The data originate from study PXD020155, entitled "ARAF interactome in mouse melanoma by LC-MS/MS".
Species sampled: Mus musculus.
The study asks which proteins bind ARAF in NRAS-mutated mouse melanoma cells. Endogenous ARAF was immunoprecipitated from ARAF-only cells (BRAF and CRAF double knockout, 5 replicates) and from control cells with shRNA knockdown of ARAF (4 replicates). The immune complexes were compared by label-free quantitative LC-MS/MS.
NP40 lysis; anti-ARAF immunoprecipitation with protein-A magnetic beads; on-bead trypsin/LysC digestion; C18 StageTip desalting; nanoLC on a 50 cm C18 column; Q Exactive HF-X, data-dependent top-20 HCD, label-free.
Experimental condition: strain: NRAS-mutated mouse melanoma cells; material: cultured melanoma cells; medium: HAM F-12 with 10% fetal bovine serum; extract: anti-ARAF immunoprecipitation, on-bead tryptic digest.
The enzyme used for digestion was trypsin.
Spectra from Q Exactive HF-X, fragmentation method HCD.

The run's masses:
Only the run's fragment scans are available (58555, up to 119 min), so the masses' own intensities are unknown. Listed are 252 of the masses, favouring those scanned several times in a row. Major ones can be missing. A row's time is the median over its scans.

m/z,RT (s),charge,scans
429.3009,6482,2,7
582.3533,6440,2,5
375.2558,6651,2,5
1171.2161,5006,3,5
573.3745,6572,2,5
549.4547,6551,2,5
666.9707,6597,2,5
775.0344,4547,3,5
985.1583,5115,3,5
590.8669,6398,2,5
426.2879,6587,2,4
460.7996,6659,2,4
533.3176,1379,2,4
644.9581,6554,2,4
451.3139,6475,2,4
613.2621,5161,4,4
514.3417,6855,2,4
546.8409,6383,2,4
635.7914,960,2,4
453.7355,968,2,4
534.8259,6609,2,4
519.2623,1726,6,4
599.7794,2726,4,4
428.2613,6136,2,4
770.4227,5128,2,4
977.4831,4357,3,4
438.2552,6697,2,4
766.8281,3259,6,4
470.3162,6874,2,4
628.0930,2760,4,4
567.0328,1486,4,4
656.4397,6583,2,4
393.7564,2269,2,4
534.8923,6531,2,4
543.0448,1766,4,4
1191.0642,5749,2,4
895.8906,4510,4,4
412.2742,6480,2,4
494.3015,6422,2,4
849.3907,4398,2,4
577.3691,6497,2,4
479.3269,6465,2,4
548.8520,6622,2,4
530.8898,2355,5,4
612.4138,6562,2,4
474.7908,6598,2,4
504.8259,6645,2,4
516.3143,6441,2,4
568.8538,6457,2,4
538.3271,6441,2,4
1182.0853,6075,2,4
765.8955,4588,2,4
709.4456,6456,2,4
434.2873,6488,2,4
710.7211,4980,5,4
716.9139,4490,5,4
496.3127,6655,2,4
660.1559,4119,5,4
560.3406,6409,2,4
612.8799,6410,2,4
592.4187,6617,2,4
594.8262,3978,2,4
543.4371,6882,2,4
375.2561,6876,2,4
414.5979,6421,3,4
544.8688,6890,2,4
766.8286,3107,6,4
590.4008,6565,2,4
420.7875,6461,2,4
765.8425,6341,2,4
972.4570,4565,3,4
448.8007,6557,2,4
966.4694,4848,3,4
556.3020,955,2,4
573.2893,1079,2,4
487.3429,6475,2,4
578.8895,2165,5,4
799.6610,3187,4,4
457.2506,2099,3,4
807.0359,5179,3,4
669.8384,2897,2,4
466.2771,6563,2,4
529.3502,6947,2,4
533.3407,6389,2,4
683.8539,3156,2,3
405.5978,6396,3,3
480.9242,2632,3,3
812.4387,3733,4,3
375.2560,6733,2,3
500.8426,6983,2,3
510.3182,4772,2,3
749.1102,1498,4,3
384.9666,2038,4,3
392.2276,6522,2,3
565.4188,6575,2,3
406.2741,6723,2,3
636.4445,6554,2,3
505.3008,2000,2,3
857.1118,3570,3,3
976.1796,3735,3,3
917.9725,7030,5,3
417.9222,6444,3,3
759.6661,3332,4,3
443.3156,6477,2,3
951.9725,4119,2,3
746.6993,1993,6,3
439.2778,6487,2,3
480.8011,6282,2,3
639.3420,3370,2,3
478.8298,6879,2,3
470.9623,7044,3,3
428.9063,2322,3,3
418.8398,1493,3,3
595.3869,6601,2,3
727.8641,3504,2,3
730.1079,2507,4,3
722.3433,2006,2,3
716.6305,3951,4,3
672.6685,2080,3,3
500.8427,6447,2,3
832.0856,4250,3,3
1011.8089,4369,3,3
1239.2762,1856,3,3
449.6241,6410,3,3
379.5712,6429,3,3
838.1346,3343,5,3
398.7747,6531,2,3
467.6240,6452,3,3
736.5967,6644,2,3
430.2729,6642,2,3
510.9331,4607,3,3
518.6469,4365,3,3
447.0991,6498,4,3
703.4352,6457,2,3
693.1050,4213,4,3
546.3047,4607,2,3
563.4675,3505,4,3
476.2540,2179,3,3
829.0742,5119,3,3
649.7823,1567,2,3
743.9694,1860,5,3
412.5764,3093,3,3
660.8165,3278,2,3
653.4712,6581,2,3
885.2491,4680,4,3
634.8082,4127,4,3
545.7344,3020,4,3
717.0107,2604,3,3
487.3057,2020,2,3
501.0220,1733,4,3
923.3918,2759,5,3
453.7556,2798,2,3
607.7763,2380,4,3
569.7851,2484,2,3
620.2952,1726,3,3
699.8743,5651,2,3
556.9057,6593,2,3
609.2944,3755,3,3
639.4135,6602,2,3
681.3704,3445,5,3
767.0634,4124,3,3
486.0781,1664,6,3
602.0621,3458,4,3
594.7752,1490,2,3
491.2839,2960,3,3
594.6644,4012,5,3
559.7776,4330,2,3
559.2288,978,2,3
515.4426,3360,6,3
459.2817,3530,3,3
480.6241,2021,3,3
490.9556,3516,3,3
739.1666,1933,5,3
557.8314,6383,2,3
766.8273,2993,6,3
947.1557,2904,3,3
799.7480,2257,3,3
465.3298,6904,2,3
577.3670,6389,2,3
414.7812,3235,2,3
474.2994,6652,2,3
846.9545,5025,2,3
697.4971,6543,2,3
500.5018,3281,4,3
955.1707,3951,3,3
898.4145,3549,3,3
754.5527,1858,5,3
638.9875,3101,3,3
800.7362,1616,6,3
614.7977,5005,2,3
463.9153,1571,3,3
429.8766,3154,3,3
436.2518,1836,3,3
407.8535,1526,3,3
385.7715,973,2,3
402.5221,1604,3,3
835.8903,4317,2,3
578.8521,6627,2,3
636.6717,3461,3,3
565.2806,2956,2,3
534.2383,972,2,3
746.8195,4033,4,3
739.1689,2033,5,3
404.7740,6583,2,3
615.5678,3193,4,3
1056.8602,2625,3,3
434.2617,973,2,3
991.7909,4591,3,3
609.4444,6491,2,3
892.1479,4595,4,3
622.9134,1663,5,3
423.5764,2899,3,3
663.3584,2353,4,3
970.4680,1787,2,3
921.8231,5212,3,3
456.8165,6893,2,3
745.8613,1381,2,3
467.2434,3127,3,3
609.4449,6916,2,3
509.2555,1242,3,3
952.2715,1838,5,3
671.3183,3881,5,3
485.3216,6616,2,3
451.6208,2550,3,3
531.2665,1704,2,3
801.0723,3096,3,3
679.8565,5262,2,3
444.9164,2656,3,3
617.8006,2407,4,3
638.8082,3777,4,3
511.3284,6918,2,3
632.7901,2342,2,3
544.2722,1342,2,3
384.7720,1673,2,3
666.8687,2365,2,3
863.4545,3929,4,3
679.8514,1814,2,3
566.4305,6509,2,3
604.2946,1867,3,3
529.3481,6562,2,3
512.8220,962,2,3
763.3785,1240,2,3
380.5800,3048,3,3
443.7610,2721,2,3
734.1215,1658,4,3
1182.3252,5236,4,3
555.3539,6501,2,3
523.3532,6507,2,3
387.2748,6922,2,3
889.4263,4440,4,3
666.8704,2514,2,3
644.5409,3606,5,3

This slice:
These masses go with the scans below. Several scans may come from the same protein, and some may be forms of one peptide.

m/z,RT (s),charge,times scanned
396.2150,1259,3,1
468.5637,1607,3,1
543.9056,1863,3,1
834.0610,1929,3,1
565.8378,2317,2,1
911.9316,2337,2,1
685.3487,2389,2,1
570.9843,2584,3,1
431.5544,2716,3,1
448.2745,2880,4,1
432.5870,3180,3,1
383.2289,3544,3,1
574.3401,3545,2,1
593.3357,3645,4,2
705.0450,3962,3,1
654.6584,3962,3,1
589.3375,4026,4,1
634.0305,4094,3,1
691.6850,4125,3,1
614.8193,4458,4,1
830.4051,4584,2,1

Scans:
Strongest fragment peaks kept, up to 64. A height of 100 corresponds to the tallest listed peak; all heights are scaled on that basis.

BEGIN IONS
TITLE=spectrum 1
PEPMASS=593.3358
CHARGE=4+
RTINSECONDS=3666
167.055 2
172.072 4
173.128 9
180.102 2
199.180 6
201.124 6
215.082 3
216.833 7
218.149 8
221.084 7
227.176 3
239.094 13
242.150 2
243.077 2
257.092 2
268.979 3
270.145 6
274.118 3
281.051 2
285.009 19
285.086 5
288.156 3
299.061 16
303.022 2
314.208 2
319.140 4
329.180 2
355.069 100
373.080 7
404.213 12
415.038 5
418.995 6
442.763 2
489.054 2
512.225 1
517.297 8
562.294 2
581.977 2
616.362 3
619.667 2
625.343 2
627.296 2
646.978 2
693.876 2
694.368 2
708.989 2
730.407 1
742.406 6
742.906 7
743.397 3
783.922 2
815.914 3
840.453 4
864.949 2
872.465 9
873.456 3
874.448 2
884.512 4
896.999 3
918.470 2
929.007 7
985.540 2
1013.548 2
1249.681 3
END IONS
Interpreted peaks:
ion	m/z
y(7)	884.512
y(7)^2	442.763
y(8)	1013.548
y(10)	1249.681
y(10)^2	625.343
y(11)^2	693.876
y(12)^2	742.406
y(13)^2	815.914
y(14)^2	872.465
y(14)^3	581.977
y(15)^2	929.007
y(15)^3	619.667
y(16)^2	985.540
b(2)	201.124
b(3)	288.156
y(5)-17^2	329.180
y(13)-64^2	783.922
y(15)-64^2	896.999
b(3)-18	270.145
a(2)	173.128
y(12)^2 iso1	742.906
Best match: LSSLIILM[+15.9949]PHHVEPLERLEK - 99%
Protein: Serpin H1 (Serpinh1, P19324)

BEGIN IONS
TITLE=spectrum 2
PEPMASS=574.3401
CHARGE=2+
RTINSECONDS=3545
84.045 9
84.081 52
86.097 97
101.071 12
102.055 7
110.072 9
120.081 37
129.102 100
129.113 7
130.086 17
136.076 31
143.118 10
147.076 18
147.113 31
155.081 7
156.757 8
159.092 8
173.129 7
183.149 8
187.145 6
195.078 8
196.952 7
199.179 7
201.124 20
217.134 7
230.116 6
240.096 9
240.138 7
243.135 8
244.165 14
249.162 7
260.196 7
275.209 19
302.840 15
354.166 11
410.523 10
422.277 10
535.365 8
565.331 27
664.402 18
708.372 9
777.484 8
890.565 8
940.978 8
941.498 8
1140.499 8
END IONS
Interpreted peaks:
ion	m/z
y(1)	147.113
y(2)	275.209
y(3)	422.277
y(4)	535.365
y(5)	664.402
y(6)	777.484
y(7)	890.565
y(1)-18	129.102
y(1)-17	130.086
b(2)-18	240.096
b(3)-17	354.166
a(1)	101.071
a(2)	230.116
precursor-18^2	565.331
internal EL	243.135
immonium E-18	84.045
immonium K-17	84.081
immonium L/I	86.097
immonium E	102.055
immonium F	120.081
Best match: QELLELFKK - 99%
Protein: Large subunit GTPase 1 homolog (Lsg1, Q3UM18)

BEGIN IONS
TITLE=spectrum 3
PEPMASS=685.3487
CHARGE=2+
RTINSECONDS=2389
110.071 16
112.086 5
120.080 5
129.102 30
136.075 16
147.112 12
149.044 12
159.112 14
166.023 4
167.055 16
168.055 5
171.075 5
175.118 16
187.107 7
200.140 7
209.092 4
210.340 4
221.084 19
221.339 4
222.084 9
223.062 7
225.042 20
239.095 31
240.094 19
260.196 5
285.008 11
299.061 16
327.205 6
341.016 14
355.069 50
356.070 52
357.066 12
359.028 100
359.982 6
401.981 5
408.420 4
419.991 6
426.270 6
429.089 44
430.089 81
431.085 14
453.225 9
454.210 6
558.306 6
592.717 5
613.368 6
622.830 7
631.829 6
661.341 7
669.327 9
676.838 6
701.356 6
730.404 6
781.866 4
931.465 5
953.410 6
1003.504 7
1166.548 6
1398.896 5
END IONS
Interpreted peaks:
ion	m/z
y(1)	175.118
y(5)	701.356
b(2)	187.107
b(5)	669.327
b(7)	931.465
y(7)-17	1003.504
y(8)-17	1166.548
a(2)	159.112
precursor-17^2	676.838
immonium R-17	112.086
immonium Y	136.075
Best match: SVYYRVYYTR - 90%
Protein: Golgi resident protein GCP60 (Acbd3, Q8BMP6)

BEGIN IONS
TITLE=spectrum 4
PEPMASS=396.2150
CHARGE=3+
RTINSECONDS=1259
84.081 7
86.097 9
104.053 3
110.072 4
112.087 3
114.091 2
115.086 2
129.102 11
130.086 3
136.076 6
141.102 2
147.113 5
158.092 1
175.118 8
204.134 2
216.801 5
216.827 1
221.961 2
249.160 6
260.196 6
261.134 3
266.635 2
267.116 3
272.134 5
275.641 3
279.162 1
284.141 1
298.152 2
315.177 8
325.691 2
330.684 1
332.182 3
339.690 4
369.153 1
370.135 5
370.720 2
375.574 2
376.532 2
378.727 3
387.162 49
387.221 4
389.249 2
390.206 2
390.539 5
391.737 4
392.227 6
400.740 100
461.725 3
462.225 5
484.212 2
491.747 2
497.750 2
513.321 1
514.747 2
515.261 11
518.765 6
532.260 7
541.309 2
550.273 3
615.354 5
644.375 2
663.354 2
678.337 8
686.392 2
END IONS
Interpreted peaks:
ion	m/z
y(1)	175.118
y(3)	389.249
y(7)^2	400.740
b(2)	272.134
b(3)	387.162
b(4)	484.212
y(1)-17	158.092
y(5)-17	615.354
y(6)-17	686.392
y(7)-18^2	391.737
y(7)-17^2	392.227
b(3)-18	369.153
b(3)-17	370.135
b(9)-18^2	497.750
precursor-18^3	390.206
precursor-17^3	390.539
internal ASR	315.177
immonium L/I	86.097
immonium R-17	112.087
Best match: RDDPASRLTR - 99%
Protein: KH domain-containing, RNA-binding, signal transduction-associated protein 1 (Khdrbs1, Q60749)

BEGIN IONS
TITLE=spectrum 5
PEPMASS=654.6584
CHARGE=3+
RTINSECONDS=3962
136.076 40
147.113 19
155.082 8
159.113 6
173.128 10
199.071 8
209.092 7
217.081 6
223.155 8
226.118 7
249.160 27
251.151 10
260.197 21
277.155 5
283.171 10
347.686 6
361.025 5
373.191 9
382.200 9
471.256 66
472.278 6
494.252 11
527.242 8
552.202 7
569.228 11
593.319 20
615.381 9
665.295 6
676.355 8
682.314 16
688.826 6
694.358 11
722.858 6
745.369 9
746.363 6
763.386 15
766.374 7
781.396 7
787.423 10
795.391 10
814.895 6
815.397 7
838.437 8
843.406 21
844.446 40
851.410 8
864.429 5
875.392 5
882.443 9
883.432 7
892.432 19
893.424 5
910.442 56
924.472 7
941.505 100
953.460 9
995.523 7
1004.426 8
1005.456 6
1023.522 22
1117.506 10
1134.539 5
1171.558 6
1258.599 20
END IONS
Interpreted peaks:
ion	m/z
y(1)	147.113
y(7)	838.437
y(8)	953.460
y(10)	1171.558
y(11)	1258.599
y(13)^2	722.858
y(14)^2	766.374
y(15)^2	814.895
y(16)^2	843.406
b(2)	277.155
a(2)	249.160
immonium Y	136.076
y(15)^2 iso1	815.397
Best match: LYGPSSVSFADDFVRSSK - 99%
Protein: Serpin H1 (Serpinh1, P19324)

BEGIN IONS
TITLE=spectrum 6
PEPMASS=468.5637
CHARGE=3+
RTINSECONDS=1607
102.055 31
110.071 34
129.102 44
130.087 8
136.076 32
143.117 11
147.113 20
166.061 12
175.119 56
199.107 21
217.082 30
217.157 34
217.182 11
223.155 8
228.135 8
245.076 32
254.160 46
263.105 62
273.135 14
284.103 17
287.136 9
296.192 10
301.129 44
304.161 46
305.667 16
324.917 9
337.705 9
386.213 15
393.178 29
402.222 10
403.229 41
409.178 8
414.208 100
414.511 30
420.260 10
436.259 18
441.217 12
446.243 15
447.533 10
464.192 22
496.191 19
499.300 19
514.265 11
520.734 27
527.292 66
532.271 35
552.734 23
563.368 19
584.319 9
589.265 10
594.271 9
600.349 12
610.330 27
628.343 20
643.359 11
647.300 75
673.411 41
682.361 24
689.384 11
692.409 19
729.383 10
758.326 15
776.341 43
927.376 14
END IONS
Interpreted peaks:
ion	m/z
y(1)	175.119
y(2)	304.161
y(3)	403.229
y(4)	532.271
y(5)	647.300
y(6)	776.341
b(4)	414.208
b(5)	527.292
b(6)	628.343
y(2)-17	287.136
y(4)-18	514.265
y(6)-18	758.326
b(6)-18	610.330
b(6)-18^2	305.667
a(4)	386.213
a(5)	499.300
a(6)	600.349
immonium E	102.055
Best match: RAGELTEDEVER - 99%
Protein: Small ribosomal subunit protein uS13 (Rps18, P62270)

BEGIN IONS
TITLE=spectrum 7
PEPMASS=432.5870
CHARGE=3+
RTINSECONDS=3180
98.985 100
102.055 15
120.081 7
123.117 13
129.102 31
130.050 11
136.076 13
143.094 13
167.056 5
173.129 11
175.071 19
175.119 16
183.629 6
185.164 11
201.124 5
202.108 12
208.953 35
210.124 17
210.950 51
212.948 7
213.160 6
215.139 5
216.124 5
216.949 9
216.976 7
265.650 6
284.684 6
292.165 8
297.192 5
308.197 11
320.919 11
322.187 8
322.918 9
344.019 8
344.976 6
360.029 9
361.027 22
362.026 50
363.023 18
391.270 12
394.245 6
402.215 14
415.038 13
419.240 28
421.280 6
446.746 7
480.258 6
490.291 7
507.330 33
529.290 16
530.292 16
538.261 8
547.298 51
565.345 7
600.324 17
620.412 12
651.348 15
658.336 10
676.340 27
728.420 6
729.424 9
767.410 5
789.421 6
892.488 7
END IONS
Interpreted peaks:
ion	m/z
y(1)	175.119
y(2)	322.187
y(3)	419.240
y(3)^2	210.124
y(5)	547.298
y(6)	676.340
y(7)	789.421
b(3)	297.192
b(4)	394.245
b(5)	507.330
b(6)	620.412
y(3)-17	402.215
y(6)-18	658.336
internal PPL	308.197
internal PPLL	421.280
immonium E	102.055
immonium F	120.081
Best match: KAPPLLEGAPFR - 99%
Protein: Transcription initiation factor TFIID subunit 6 (Taf6, Q62311)

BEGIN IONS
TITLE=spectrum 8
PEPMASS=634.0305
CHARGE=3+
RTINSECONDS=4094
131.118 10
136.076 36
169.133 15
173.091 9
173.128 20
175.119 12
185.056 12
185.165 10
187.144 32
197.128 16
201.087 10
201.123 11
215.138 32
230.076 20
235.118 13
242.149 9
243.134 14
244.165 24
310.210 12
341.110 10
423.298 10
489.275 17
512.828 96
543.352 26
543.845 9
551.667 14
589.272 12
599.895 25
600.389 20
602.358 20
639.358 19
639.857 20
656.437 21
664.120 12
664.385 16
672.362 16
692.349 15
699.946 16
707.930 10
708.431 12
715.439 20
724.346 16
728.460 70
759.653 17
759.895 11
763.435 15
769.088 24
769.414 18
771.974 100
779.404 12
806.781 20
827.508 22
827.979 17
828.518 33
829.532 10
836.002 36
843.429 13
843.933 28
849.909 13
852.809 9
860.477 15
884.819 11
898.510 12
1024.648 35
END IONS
Interpreted peaks:
ion	m/z
y(2)	244.165
y(9)^2	543.352
y(10)^2	599.895
y(11)^2	656.437
y(12)^2	699.946
y(13)^2	728.460
y(14)^2	771.974
y(15)^2	836.002
b(2)	230.076
y(15)-17^2	827.508
b(3)-17	341.110
Best match: DNQSGSLLFIGRLVRPK - 99%
Protein: Serpin H1 (Serpinh1, P19324)

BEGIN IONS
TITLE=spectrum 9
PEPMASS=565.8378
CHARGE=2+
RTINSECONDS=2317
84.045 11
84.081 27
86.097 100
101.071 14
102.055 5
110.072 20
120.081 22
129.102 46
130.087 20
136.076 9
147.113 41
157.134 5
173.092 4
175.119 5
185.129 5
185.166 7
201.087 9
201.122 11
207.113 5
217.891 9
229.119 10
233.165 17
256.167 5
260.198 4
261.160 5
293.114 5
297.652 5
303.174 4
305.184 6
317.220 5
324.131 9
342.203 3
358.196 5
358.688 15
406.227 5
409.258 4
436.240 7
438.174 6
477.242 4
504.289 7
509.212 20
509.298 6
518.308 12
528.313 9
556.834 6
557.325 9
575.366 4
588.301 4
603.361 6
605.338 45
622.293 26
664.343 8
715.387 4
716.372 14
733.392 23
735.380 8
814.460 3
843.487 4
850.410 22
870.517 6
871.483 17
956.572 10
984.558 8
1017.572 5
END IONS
Interpreted peaks:
ion	m/z
y(1)	147.113
y(2)	260.198
y(3)	317.220
y(5)	528.313
y(8)	870.517
y(9)	1017.572
y(9)^2	509.298
b(2)	261.160
b(4)	504.289
b(5)	603.361
b(7)	814.460
b(8)	871.483
b(8)^2	436.240
b(9)	984.558
y(1)-18	129.102
y(1)-17	130.087
b(6)-17^2	342.203
a(2)	233.165
a(5)	575.366
a(8)	843.487
a(9)	956.572
precursor-18^2	556.834
precursor-17^2	557.325
immonium K-17	84.081
immonium L/I	86.097
immonium F	120.081
Best match: LFSRVPNGLK - 99%
Protein: Cullin-3 (Cul3, Q9JLV5)

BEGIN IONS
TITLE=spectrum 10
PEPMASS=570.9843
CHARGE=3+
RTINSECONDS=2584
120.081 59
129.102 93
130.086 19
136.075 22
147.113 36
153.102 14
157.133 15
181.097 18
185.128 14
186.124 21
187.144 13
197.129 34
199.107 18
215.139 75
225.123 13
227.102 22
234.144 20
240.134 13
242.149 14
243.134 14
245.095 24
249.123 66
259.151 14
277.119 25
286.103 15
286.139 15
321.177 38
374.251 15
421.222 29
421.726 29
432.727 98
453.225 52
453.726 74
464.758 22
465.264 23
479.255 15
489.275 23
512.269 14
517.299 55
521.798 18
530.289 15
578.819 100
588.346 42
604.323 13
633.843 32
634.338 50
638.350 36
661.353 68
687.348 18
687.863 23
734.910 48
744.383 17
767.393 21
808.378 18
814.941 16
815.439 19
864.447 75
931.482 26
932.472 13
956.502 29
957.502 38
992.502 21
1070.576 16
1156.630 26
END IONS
Interpreted peaks:
ion	m/z
y(1)	147.113
y(3)	374.251
y(4)	489.275
y(5)	588.346
y(8)	931.482
y(9)^2	530.289
y(10)	1156.630
y(10)^2	578.819
y(13)^2	734.910
b(2)	243.134
y(1)-18	129.102
y(1)-17	130.086
y(11)-18^2	633.843
y(11)-17^2	634.338
b(2)-18	225.123
b(9)-18	992.502
a(2)	215.139
Best match: ELALQPKDDIVDRAK - 99%
Protein: Glycine--tRNA ligase (Gars1, Q9CZD3)
Further peaks fit a co-eluting peptide: GKEKEVDGLLTSDPM[+15.9949]GSPVSSK, 4+, precursor 570.04. Ions: b(2) 186.124, y(2) 234.144, y(3) 321.177, y(5) 517.299, y(7) 661.353, b(9) 956.502

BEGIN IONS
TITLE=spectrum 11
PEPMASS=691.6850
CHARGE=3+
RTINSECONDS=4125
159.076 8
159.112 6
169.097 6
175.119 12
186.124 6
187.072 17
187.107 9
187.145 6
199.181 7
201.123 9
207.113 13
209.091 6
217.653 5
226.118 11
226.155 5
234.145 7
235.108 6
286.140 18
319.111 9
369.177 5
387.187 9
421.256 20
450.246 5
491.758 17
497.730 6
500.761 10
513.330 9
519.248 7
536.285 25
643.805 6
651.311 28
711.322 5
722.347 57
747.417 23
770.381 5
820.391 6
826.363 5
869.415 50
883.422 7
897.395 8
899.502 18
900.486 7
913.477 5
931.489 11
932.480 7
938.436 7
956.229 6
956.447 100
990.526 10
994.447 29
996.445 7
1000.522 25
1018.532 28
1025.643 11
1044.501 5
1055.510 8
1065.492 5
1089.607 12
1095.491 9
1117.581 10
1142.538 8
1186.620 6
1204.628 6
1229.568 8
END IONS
Interpreted peaks:
ion	m/z
y(1)	175.119
y(3)	421.256
y(4)	536.285
y(5)	651.311
y(6)	722.347
y(7)	869.415
y(8)	956.447
y(9)	1055.510
y(10)	1142.538
y(11)	1229.568
b(7)	747.417
b(9)	931.489
b(10)	1018.532
b(11)	1117.581
b(12)	1204.628
y(4)-17	519.248
y(8)-18	938.436
b(9)-18	913.477
b(10)-18	1000.522
b(10)-18^2	500.761
b(12)-18	1186.620
a(11)	1089.607
internal AD-28	159.076
internal SV-28	159.112
internal SV-18	169.097
internal AD	187.072
internal SV	187.107
internal SF-28	207.113
internal SF	235.108
Best match: LGSRLYGPSSVSFADDFVR - 99%
Protein: Serpin H1 (Serpinh1, P19324)

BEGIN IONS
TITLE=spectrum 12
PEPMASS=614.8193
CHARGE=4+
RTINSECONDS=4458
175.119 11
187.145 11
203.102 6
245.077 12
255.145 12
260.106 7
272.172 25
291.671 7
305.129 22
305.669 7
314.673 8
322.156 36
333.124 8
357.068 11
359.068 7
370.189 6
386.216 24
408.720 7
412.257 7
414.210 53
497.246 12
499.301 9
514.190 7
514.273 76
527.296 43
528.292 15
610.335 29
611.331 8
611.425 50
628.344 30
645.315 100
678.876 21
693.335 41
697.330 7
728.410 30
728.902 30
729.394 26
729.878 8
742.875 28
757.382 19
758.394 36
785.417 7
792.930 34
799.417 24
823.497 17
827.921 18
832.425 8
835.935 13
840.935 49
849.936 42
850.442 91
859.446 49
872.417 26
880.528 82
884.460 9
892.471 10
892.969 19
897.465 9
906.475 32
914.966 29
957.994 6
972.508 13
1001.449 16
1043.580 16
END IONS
Compared with scan 6, the neutral mass is about 1052.58 Da heavier. Shared peaks include that scan's b(4), b(5), b(6) and y(1).
Interpreted peaks:
ion	m/z
y(1)	175.119
y(2)	272.172
y(3)	386.216
y(4)	514.273
y(5)	645.315
y(6)	758.394
y(7)	859.446
y(11)^2	678.876
y(12)^2	728.410
y(13)^2	792.930
y(14)^2	850.442
y(15)^2	914.966
b(4)	414.210
b(5)	527.296
b(6)	628.344
b(6)^2	314.673
b(7)	757.382
b(8)	872.417
b(9)	1001.449
b(12)^2	693.335
b(13)^2	742.875
b(14)^2	799.417
b(15)^2	849.936
b(16)^2	906.475
y(2)-17	255.145
y(4)-17	497.246
b(6)-18	610.335
b(6)-18^2	305.669
b(7)-18^2	370.189
b(15)-18^2	840.935
b(16)-18^2	897.465
a(5)	499.301
a(7)	729.394
internal ED	245.077
internal MQ	260.106
Best match: RAGELTEDEVERVITIMQNPR - 99%
Protein: Small ribosomal subunit protein uS13 (Rps18, P62270)

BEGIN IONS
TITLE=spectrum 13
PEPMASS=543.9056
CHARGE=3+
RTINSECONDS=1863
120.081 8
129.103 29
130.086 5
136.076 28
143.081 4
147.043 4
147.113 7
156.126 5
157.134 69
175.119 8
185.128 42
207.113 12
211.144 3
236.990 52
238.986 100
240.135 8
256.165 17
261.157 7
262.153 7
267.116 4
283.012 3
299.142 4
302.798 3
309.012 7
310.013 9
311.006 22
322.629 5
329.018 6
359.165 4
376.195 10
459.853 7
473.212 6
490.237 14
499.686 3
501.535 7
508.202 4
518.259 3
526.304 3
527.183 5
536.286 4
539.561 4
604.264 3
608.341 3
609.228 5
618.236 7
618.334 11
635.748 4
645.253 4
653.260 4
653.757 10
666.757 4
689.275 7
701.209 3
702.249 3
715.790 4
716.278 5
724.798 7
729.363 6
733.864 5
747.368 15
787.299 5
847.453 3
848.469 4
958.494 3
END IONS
Interpreted peaks: no assignments
Best match: no peptide assigned

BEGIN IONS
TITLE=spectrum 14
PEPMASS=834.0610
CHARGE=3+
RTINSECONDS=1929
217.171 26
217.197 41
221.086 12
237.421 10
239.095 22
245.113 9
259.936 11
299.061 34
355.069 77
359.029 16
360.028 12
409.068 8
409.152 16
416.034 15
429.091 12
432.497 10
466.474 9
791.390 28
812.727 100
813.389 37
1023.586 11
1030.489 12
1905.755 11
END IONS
Interpreted peaks: no assignments
Best match: unknown

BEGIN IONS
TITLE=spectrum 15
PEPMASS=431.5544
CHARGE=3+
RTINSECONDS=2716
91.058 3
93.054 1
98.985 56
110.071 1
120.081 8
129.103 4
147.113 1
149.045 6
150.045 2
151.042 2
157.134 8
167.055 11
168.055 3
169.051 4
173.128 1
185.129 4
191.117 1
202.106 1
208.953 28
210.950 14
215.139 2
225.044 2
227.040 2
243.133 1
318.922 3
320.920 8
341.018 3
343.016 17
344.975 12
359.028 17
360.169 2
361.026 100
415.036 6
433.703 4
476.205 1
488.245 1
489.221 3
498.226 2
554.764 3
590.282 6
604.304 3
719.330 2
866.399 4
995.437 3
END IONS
Interpreted peaks:
ion	m/z
y(4)	476.205
y(5)	604.304
y(6)	719.330
y(6)^2	360.169
y(7)	866.399
y(7)^2	433.703
y(8)	995.437
y(8)^2	498.226
y(9)^2	554.764
y(10)^2	590.282
b(2)	185.129
y(8)-18^2	489.221
a(2)	157.134
immonium F	120.081
Best match: IALEFDKDRAD - 90%
Protein: Serine beta-lactamase-like protein LACTB, mitochondrial (Lactb, Q9EP89)

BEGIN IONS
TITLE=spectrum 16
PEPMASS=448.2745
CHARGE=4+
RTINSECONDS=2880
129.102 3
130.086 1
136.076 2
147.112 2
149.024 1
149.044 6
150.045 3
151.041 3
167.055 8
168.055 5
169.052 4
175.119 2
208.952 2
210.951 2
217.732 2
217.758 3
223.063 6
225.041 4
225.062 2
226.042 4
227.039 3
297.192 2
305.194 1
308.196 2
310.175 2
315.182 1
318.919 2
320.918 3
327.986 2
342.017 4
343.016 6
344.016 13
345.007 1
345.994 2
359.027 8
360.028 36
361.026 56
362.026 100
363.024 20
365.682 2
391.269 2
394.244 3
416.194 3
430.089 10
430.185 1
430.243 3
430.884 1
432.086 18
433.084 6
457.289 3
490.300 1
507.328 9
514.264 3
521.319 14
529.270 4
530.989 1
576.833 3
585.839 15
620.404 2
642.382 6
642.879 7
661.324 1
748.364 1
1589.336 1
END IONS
Compared with scan 7, the neutral mass is about 494.33 Da heavier. Recurring here: scan 7's b(3), b(4), b(5) and y(1). Moved by the same mass, divided by the ion's charge: that scan's y(3)^2 to 457.289 (y(7)^2 here).
Interpreted peaks:
ion	m/z
y(1)	175.119
y(7)^2	457.289
y(7)^3	305.194
y(9)^2	521.319
y(10)^2	585.839
y(11)^2	642.382
y(14)^3	530.989
b(3)	297.192
b(4)	394.244
b(5)	507.328
y(10)-18^2	576.833
b(5)-17	490.300
y(11)^2 iso1	642.879
Best match: KAPPLLEGAPFRLKPR - 90%
Protein: Transcription initiation factor TFIID subunit 6 (Taf6, Q62311)

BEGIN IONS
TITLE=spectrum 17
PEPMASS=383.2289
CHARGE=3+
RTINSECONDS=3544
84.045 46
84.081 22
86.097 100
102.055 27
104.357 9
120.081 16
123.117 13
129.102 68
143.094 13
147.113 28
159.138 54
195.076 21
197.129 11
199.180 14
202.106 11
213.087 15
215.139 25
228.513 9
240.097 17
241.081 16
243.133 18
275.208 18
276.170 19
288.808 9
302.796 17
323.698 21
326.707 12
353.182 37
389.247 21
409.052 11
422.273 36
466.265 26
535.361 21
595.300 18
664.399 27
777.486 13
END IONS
The same neutral mass as scan 2, at another charge and at about the same time. Shared peaks include that scan's y(1), y(2), y(3), y(4), y(5) and y(6).
Interpreted peaks:
ion	m/z
y(1)	147.113
y(2)	275.208
y(3)	422.273
y(4)	535.361
y(5)	664.399
y(6)	777.486
y(6)^2	389.247
y(1)-18	129.102
y(5)-18^2	323.698
b(2)-18	240.097
b(2)-17	241.081
b(3)-18	353.182
b(4)-18	466.265
internal EL-28	215.139
internal EL	243.133
internal FK	276.170
immonium E-18	84.045
immonium K-17	84.081
immonium L/I	86.097
immonium E	102.055
immonium F	120.081
Best match: QELLELFKK - 99%
Protein: Large subunit GTPase 1 homolog (Lsg1, Q3UM18)

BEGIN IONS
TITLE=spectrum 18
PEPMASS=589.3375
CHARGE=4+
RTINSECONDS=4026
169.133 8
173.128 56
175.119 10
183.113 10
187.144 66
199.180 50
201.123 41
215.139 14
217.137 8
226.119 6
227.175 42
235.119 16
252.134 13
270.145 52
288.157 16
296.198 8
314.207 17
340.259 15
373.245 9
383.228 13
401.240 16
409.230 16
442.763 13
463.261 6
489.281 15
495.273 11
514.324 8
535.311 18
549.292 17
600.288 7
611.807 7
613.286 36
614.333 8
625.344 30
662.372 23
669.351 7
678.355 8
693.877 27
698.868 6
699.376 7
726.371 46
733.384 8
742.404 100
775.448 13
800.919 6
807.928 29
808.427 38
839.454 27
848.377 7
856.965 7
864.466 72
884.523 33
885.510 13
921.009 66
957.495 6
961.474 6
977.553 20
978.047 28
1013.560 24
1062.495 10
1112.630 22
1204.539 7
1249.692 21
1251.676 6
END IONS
Against scan 1, this peptide measures about 15.99 Da lighter. Shared peaks include scan 1's b(3), y(7), y(7)^2, y(8), y(10), y(10)^2, y(11)^2 and y(12)^2. Shifted by that mass, divided by the ion's charge: scan 1's y(13)^2 to 807.928, y(14)^2 to 864.466, y(15)^2 to 921.009, y(16)^2 to 977.553.
Interpreted peaks:
ion	m/z
y(7)	884.523
y(7)^2	442.763
y(8)	1013.560
y(9)	1112.630
y(10)	1249.692
y(10)^2	625.344
y(11)^2	693.877
y(12)^2	742.404
y(12)^3	495.273
y(13)^2	807.928
y(14)^2	864.466
y(15)^2	921.009
y(16)^2	977.553
b(2)	201.123
b(3)	288.157
b(4)	401.240
b(5)	514.324
b(2)-18	183.113
b(3)-18	270.145
b(4)-18	383.228
a(2)	173.128
a(4)	373.245
internal LI-28	199.180
internal LI	227.175
internal PH	235.119
internal SLI-18	296.198
internal SLI	314.207
internal LII	340.259
internal PHHVE	600.288
y(13)^2 iso1	808.427
y(16)^2 iso1	978.047
Best match: LSSLIILMPHHVEPLERLEK - 99%
Protein: Serpin H1 (Serpinh1, P19324)
Further peaks fit a co-eluting peptide: TIIDKSSEMGIENVILGM[+15.9949]PHR, 4+, precursor 589.81. Ions: y(1) 175.119, b(2) 215.139, y(3) 409.230, y(5) 613.286, y(6) 726.371, y(7) 839.454

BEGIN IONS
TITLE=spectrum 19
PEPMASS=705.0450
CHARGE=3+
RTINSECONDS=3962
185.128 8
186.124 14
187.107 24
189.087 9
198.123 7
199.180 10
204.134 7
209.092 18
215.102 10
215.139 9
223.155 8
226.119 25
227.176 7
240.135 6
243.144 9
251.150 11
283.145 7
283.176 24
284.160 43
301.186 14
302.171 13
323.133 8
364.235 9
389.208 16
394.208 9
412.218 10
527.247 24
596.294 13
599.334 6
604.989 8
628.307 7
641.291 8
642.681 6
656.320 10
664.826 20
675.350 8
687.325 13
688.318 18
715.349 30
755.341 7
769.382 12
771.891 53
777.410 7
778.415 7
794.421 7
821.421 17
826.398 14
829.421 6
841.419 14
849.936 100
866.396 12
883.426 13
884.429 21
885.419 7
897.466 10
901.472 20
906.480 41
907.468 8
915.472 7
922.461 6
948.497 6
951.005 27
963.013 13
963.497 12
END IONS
Interpreted peaks:
ion	m/z
y(7)	777.410
y(7)^2	389.208
y(11)^2	596.294
y(12)^2	664.826
y(13)^2	715.349
y(14)^2	771.891
y(15)^2	821.421
y(16)^2	849.936
y(17)^2	906.480
y(18)^2	963.013
b(2)	189.087
b(3)	302.171
y(12)-17^2	656.320
y(16)-17^2	841.419
y(17)-18^2	897.466
b(3)-18	284.160
internal LL-28	199.180
internal TL	215.139
internal LL	227.176
Best match: STLLGVLTHGELDNGRGFAR - 90%
Protein: GTP-binding protein 1 (Gtpbp1, O08582)

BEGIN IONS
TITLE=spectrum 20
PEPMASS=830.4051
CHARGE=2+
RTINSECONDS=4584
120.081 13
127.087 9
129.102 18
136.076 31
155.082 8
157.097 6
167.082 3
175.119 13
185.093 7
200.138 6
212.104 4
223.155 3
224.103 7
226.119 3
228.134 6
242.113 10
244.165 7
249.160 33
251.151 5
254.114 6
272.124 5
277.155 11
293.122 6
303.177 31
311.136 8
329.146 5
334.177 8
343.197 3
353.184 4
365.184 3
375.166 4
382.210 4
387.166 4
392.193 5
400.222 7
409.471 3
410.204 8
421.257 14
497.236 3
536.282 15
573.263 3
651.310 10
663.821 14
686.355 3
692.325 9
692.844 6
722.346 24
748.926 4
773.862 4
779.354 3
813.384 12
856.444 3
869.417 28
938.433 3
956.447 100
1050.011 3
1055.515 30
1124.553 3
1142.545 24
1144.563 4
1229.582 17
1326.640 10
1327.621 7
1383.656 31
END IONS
Compared with scan 5, the neutral mass is about 302.16 Da lighter. Shared peaks include that scan's b(2). Shifted by that mass, divided by the ion's charge: scan 5's y(7) to 536.282 (y(4) here), y(8) to 651.310 (y(5) here), y(10) to 869.417 (y(7) here), y(11) to 956.447 (y(8) here), y(15)^2 to 663.821 (y(12)^2 here).
Interpreted peaks:
ion	m/z
y(1)	175.119
y(3)	421.257
y(4)	536.282
y(5)	651.310
y(6)	722.346
y(7)	869.417
y(8)	956.447
y(9)	1055.515
y(10)	1142.545
y(11)	1229.582
y(12)	1326.640
y(12)^2	663.821
y(13)	1383.656
y(13)^2	692.325
y(14)^2	773.862
b(2)	277.155
b(3)	334.177
y(8)-18	938.433
b(7)-18	686.355
a(2)	249.160
internal GP-28	127.087
internal GP	155.082
internal PS-28	157.097
internal PS-18	167.082
internal PS	185.093
internal GPS-18	224.103
internal GPS	242.113
internal PSS-18	254.114
internal PSS	272.124
internal GPSS	329.146
immonium F	120.081
immonium Y	136.076
Best match: LYGPSSVSFADDFVR - 99%
Protein: Serpin H1 (Serpinh1, P19324)

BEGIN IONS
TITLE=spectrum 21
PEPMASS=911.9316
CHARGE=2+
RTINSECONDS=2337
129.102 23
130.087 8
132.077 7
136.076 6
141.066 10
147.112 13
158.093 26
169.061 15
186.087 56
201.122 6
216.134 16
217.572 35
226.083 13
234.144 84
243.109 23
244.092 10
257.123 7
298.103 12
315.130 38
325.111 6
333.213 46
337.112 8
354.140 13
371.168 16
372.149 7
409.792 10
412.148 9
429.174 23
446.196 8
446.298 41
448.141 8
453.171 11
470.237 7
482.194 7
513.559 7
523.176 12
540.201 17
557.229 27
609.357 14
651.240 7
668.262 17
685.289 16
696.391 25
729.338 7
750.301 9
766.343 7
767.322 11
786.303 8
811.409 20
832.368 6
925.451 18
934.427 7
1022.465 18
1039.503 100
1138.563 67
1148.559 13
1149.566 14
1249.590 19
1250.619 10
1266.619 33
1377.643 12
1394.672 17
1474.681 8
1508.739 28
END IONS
Interpreted peaks:
ion	m/z
y(1)	147.112
y(2)	234.144
y(3)	333.213
y(4)	446.298
y(5)	609.357
y(6)	696.391
y(7)	811.409
y(8)	925.451
y(9)	1039.503
y(10)	1138.563
y(11)	1266.619
y(12)	1394.672
y(13)	1508.739
b(2)	186.087
b(3)	315.130
b(4)	429.174
b(5)	557.229
b(6)	685.289
y(1)-18	129.102
y(1)-17	130.087
y(2)-18	216.134
y(9)-17	1022.465
y(11)-17	1249.590
y(12)-17	1377.643
b(2)-17	169.061
b(3)-17	298.103
b(4)-17	412.148
b(5)-17	540.201
b(6)-17	668.262
b(7)-18	766.343
b(7)-17	767.322
a(2)	158.093
internal EN-18	226.083
internal NQ	243.109
internal EN	244.092
internal QQ	257.123
internal ENQ-18	354.140
internal NQQ	371.168
internal ENQ	372.149
internal NQQV	470.237
immonium Y	136.076
Best match: NAENQQVNNDSYLVSK - 99%
Protein: Large subunit GTPase 1 homolog (Lsg1, Q3UM18)

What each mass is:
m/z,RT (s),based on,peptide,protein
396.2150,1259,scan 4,RDDPASRLTR,Khdrbs1
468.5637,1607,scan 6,RAGELTEDEVER,Rps18
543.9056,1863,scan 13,unknown,-
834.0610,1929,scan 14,unknown,-
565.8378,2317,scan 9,LFSRVPNGLK,Cul3
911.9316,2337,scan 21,NAENQQVNNDSYLVSK,Lsg1
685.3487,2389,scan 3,SVYYRVYYTR,Acbd3
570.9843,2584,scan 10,ELALQPKDDIVDRAK,Gars1
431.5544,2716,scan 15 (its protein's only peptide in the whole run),IALEFDKDRAD,Lactb (rests on one peptide)
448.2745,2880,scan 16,KAPPLLEGAPFRLKPR,Taf6
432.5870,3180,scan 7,KAPPLLEGAPFR,Taf6
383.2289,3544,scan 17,QELLELFKK,Lsg1
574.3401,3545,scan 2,QELLELFKK,Lsg1
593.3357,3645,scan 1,LSSLIILM[+15.9949]PHHVEPLERLEK,Serpinh1
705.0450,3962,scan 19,STLLGVLTHGELDNGRGFAR,Gtpbp1
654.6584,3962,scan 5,LYGPSSVSFADDFVRSSK,Serpinh1
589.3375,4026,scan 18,LSSLIILMPHHVEPLERLEK,Serpinh1
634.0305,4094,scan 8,DNQSGSLLFIGRLVRPK,Serpinh1
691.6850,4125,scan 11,LGSRLYGPSSVSFADDFVR,Serpinh1
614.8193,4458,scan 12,RAGELTEDEVERVITIMQNPR,Rps18
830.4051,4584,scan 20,LYGPSSVSFADDFVR,Serpinh1

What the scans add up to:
- Scans 1, 5, 8, 11, 18 and 20: 5 peptides of Serpin H1 (Serpinh1, P19324). These scans cover residues 129-150, 263-282 and 393-409 of its 417 residues.
- Scans 2, 17 and 21: 2 peptides of Large subunit GTPase 1 homolog (Lsg1, Q3UM18). These scans cover residues 337-361 of its 644 residues.
- Scans 6 and 12: 2 peptides of Small ribosomal subunit protein uS13 (Rps18, P62270). These scans cover residues 55-75 of its 152 residues.
- Scans 7 and 16: 2 peptides of Transcription initiation factor TFIID subunit 6 (Taf6, Q62311). These scans cover residues 196-211 of its 678 residues.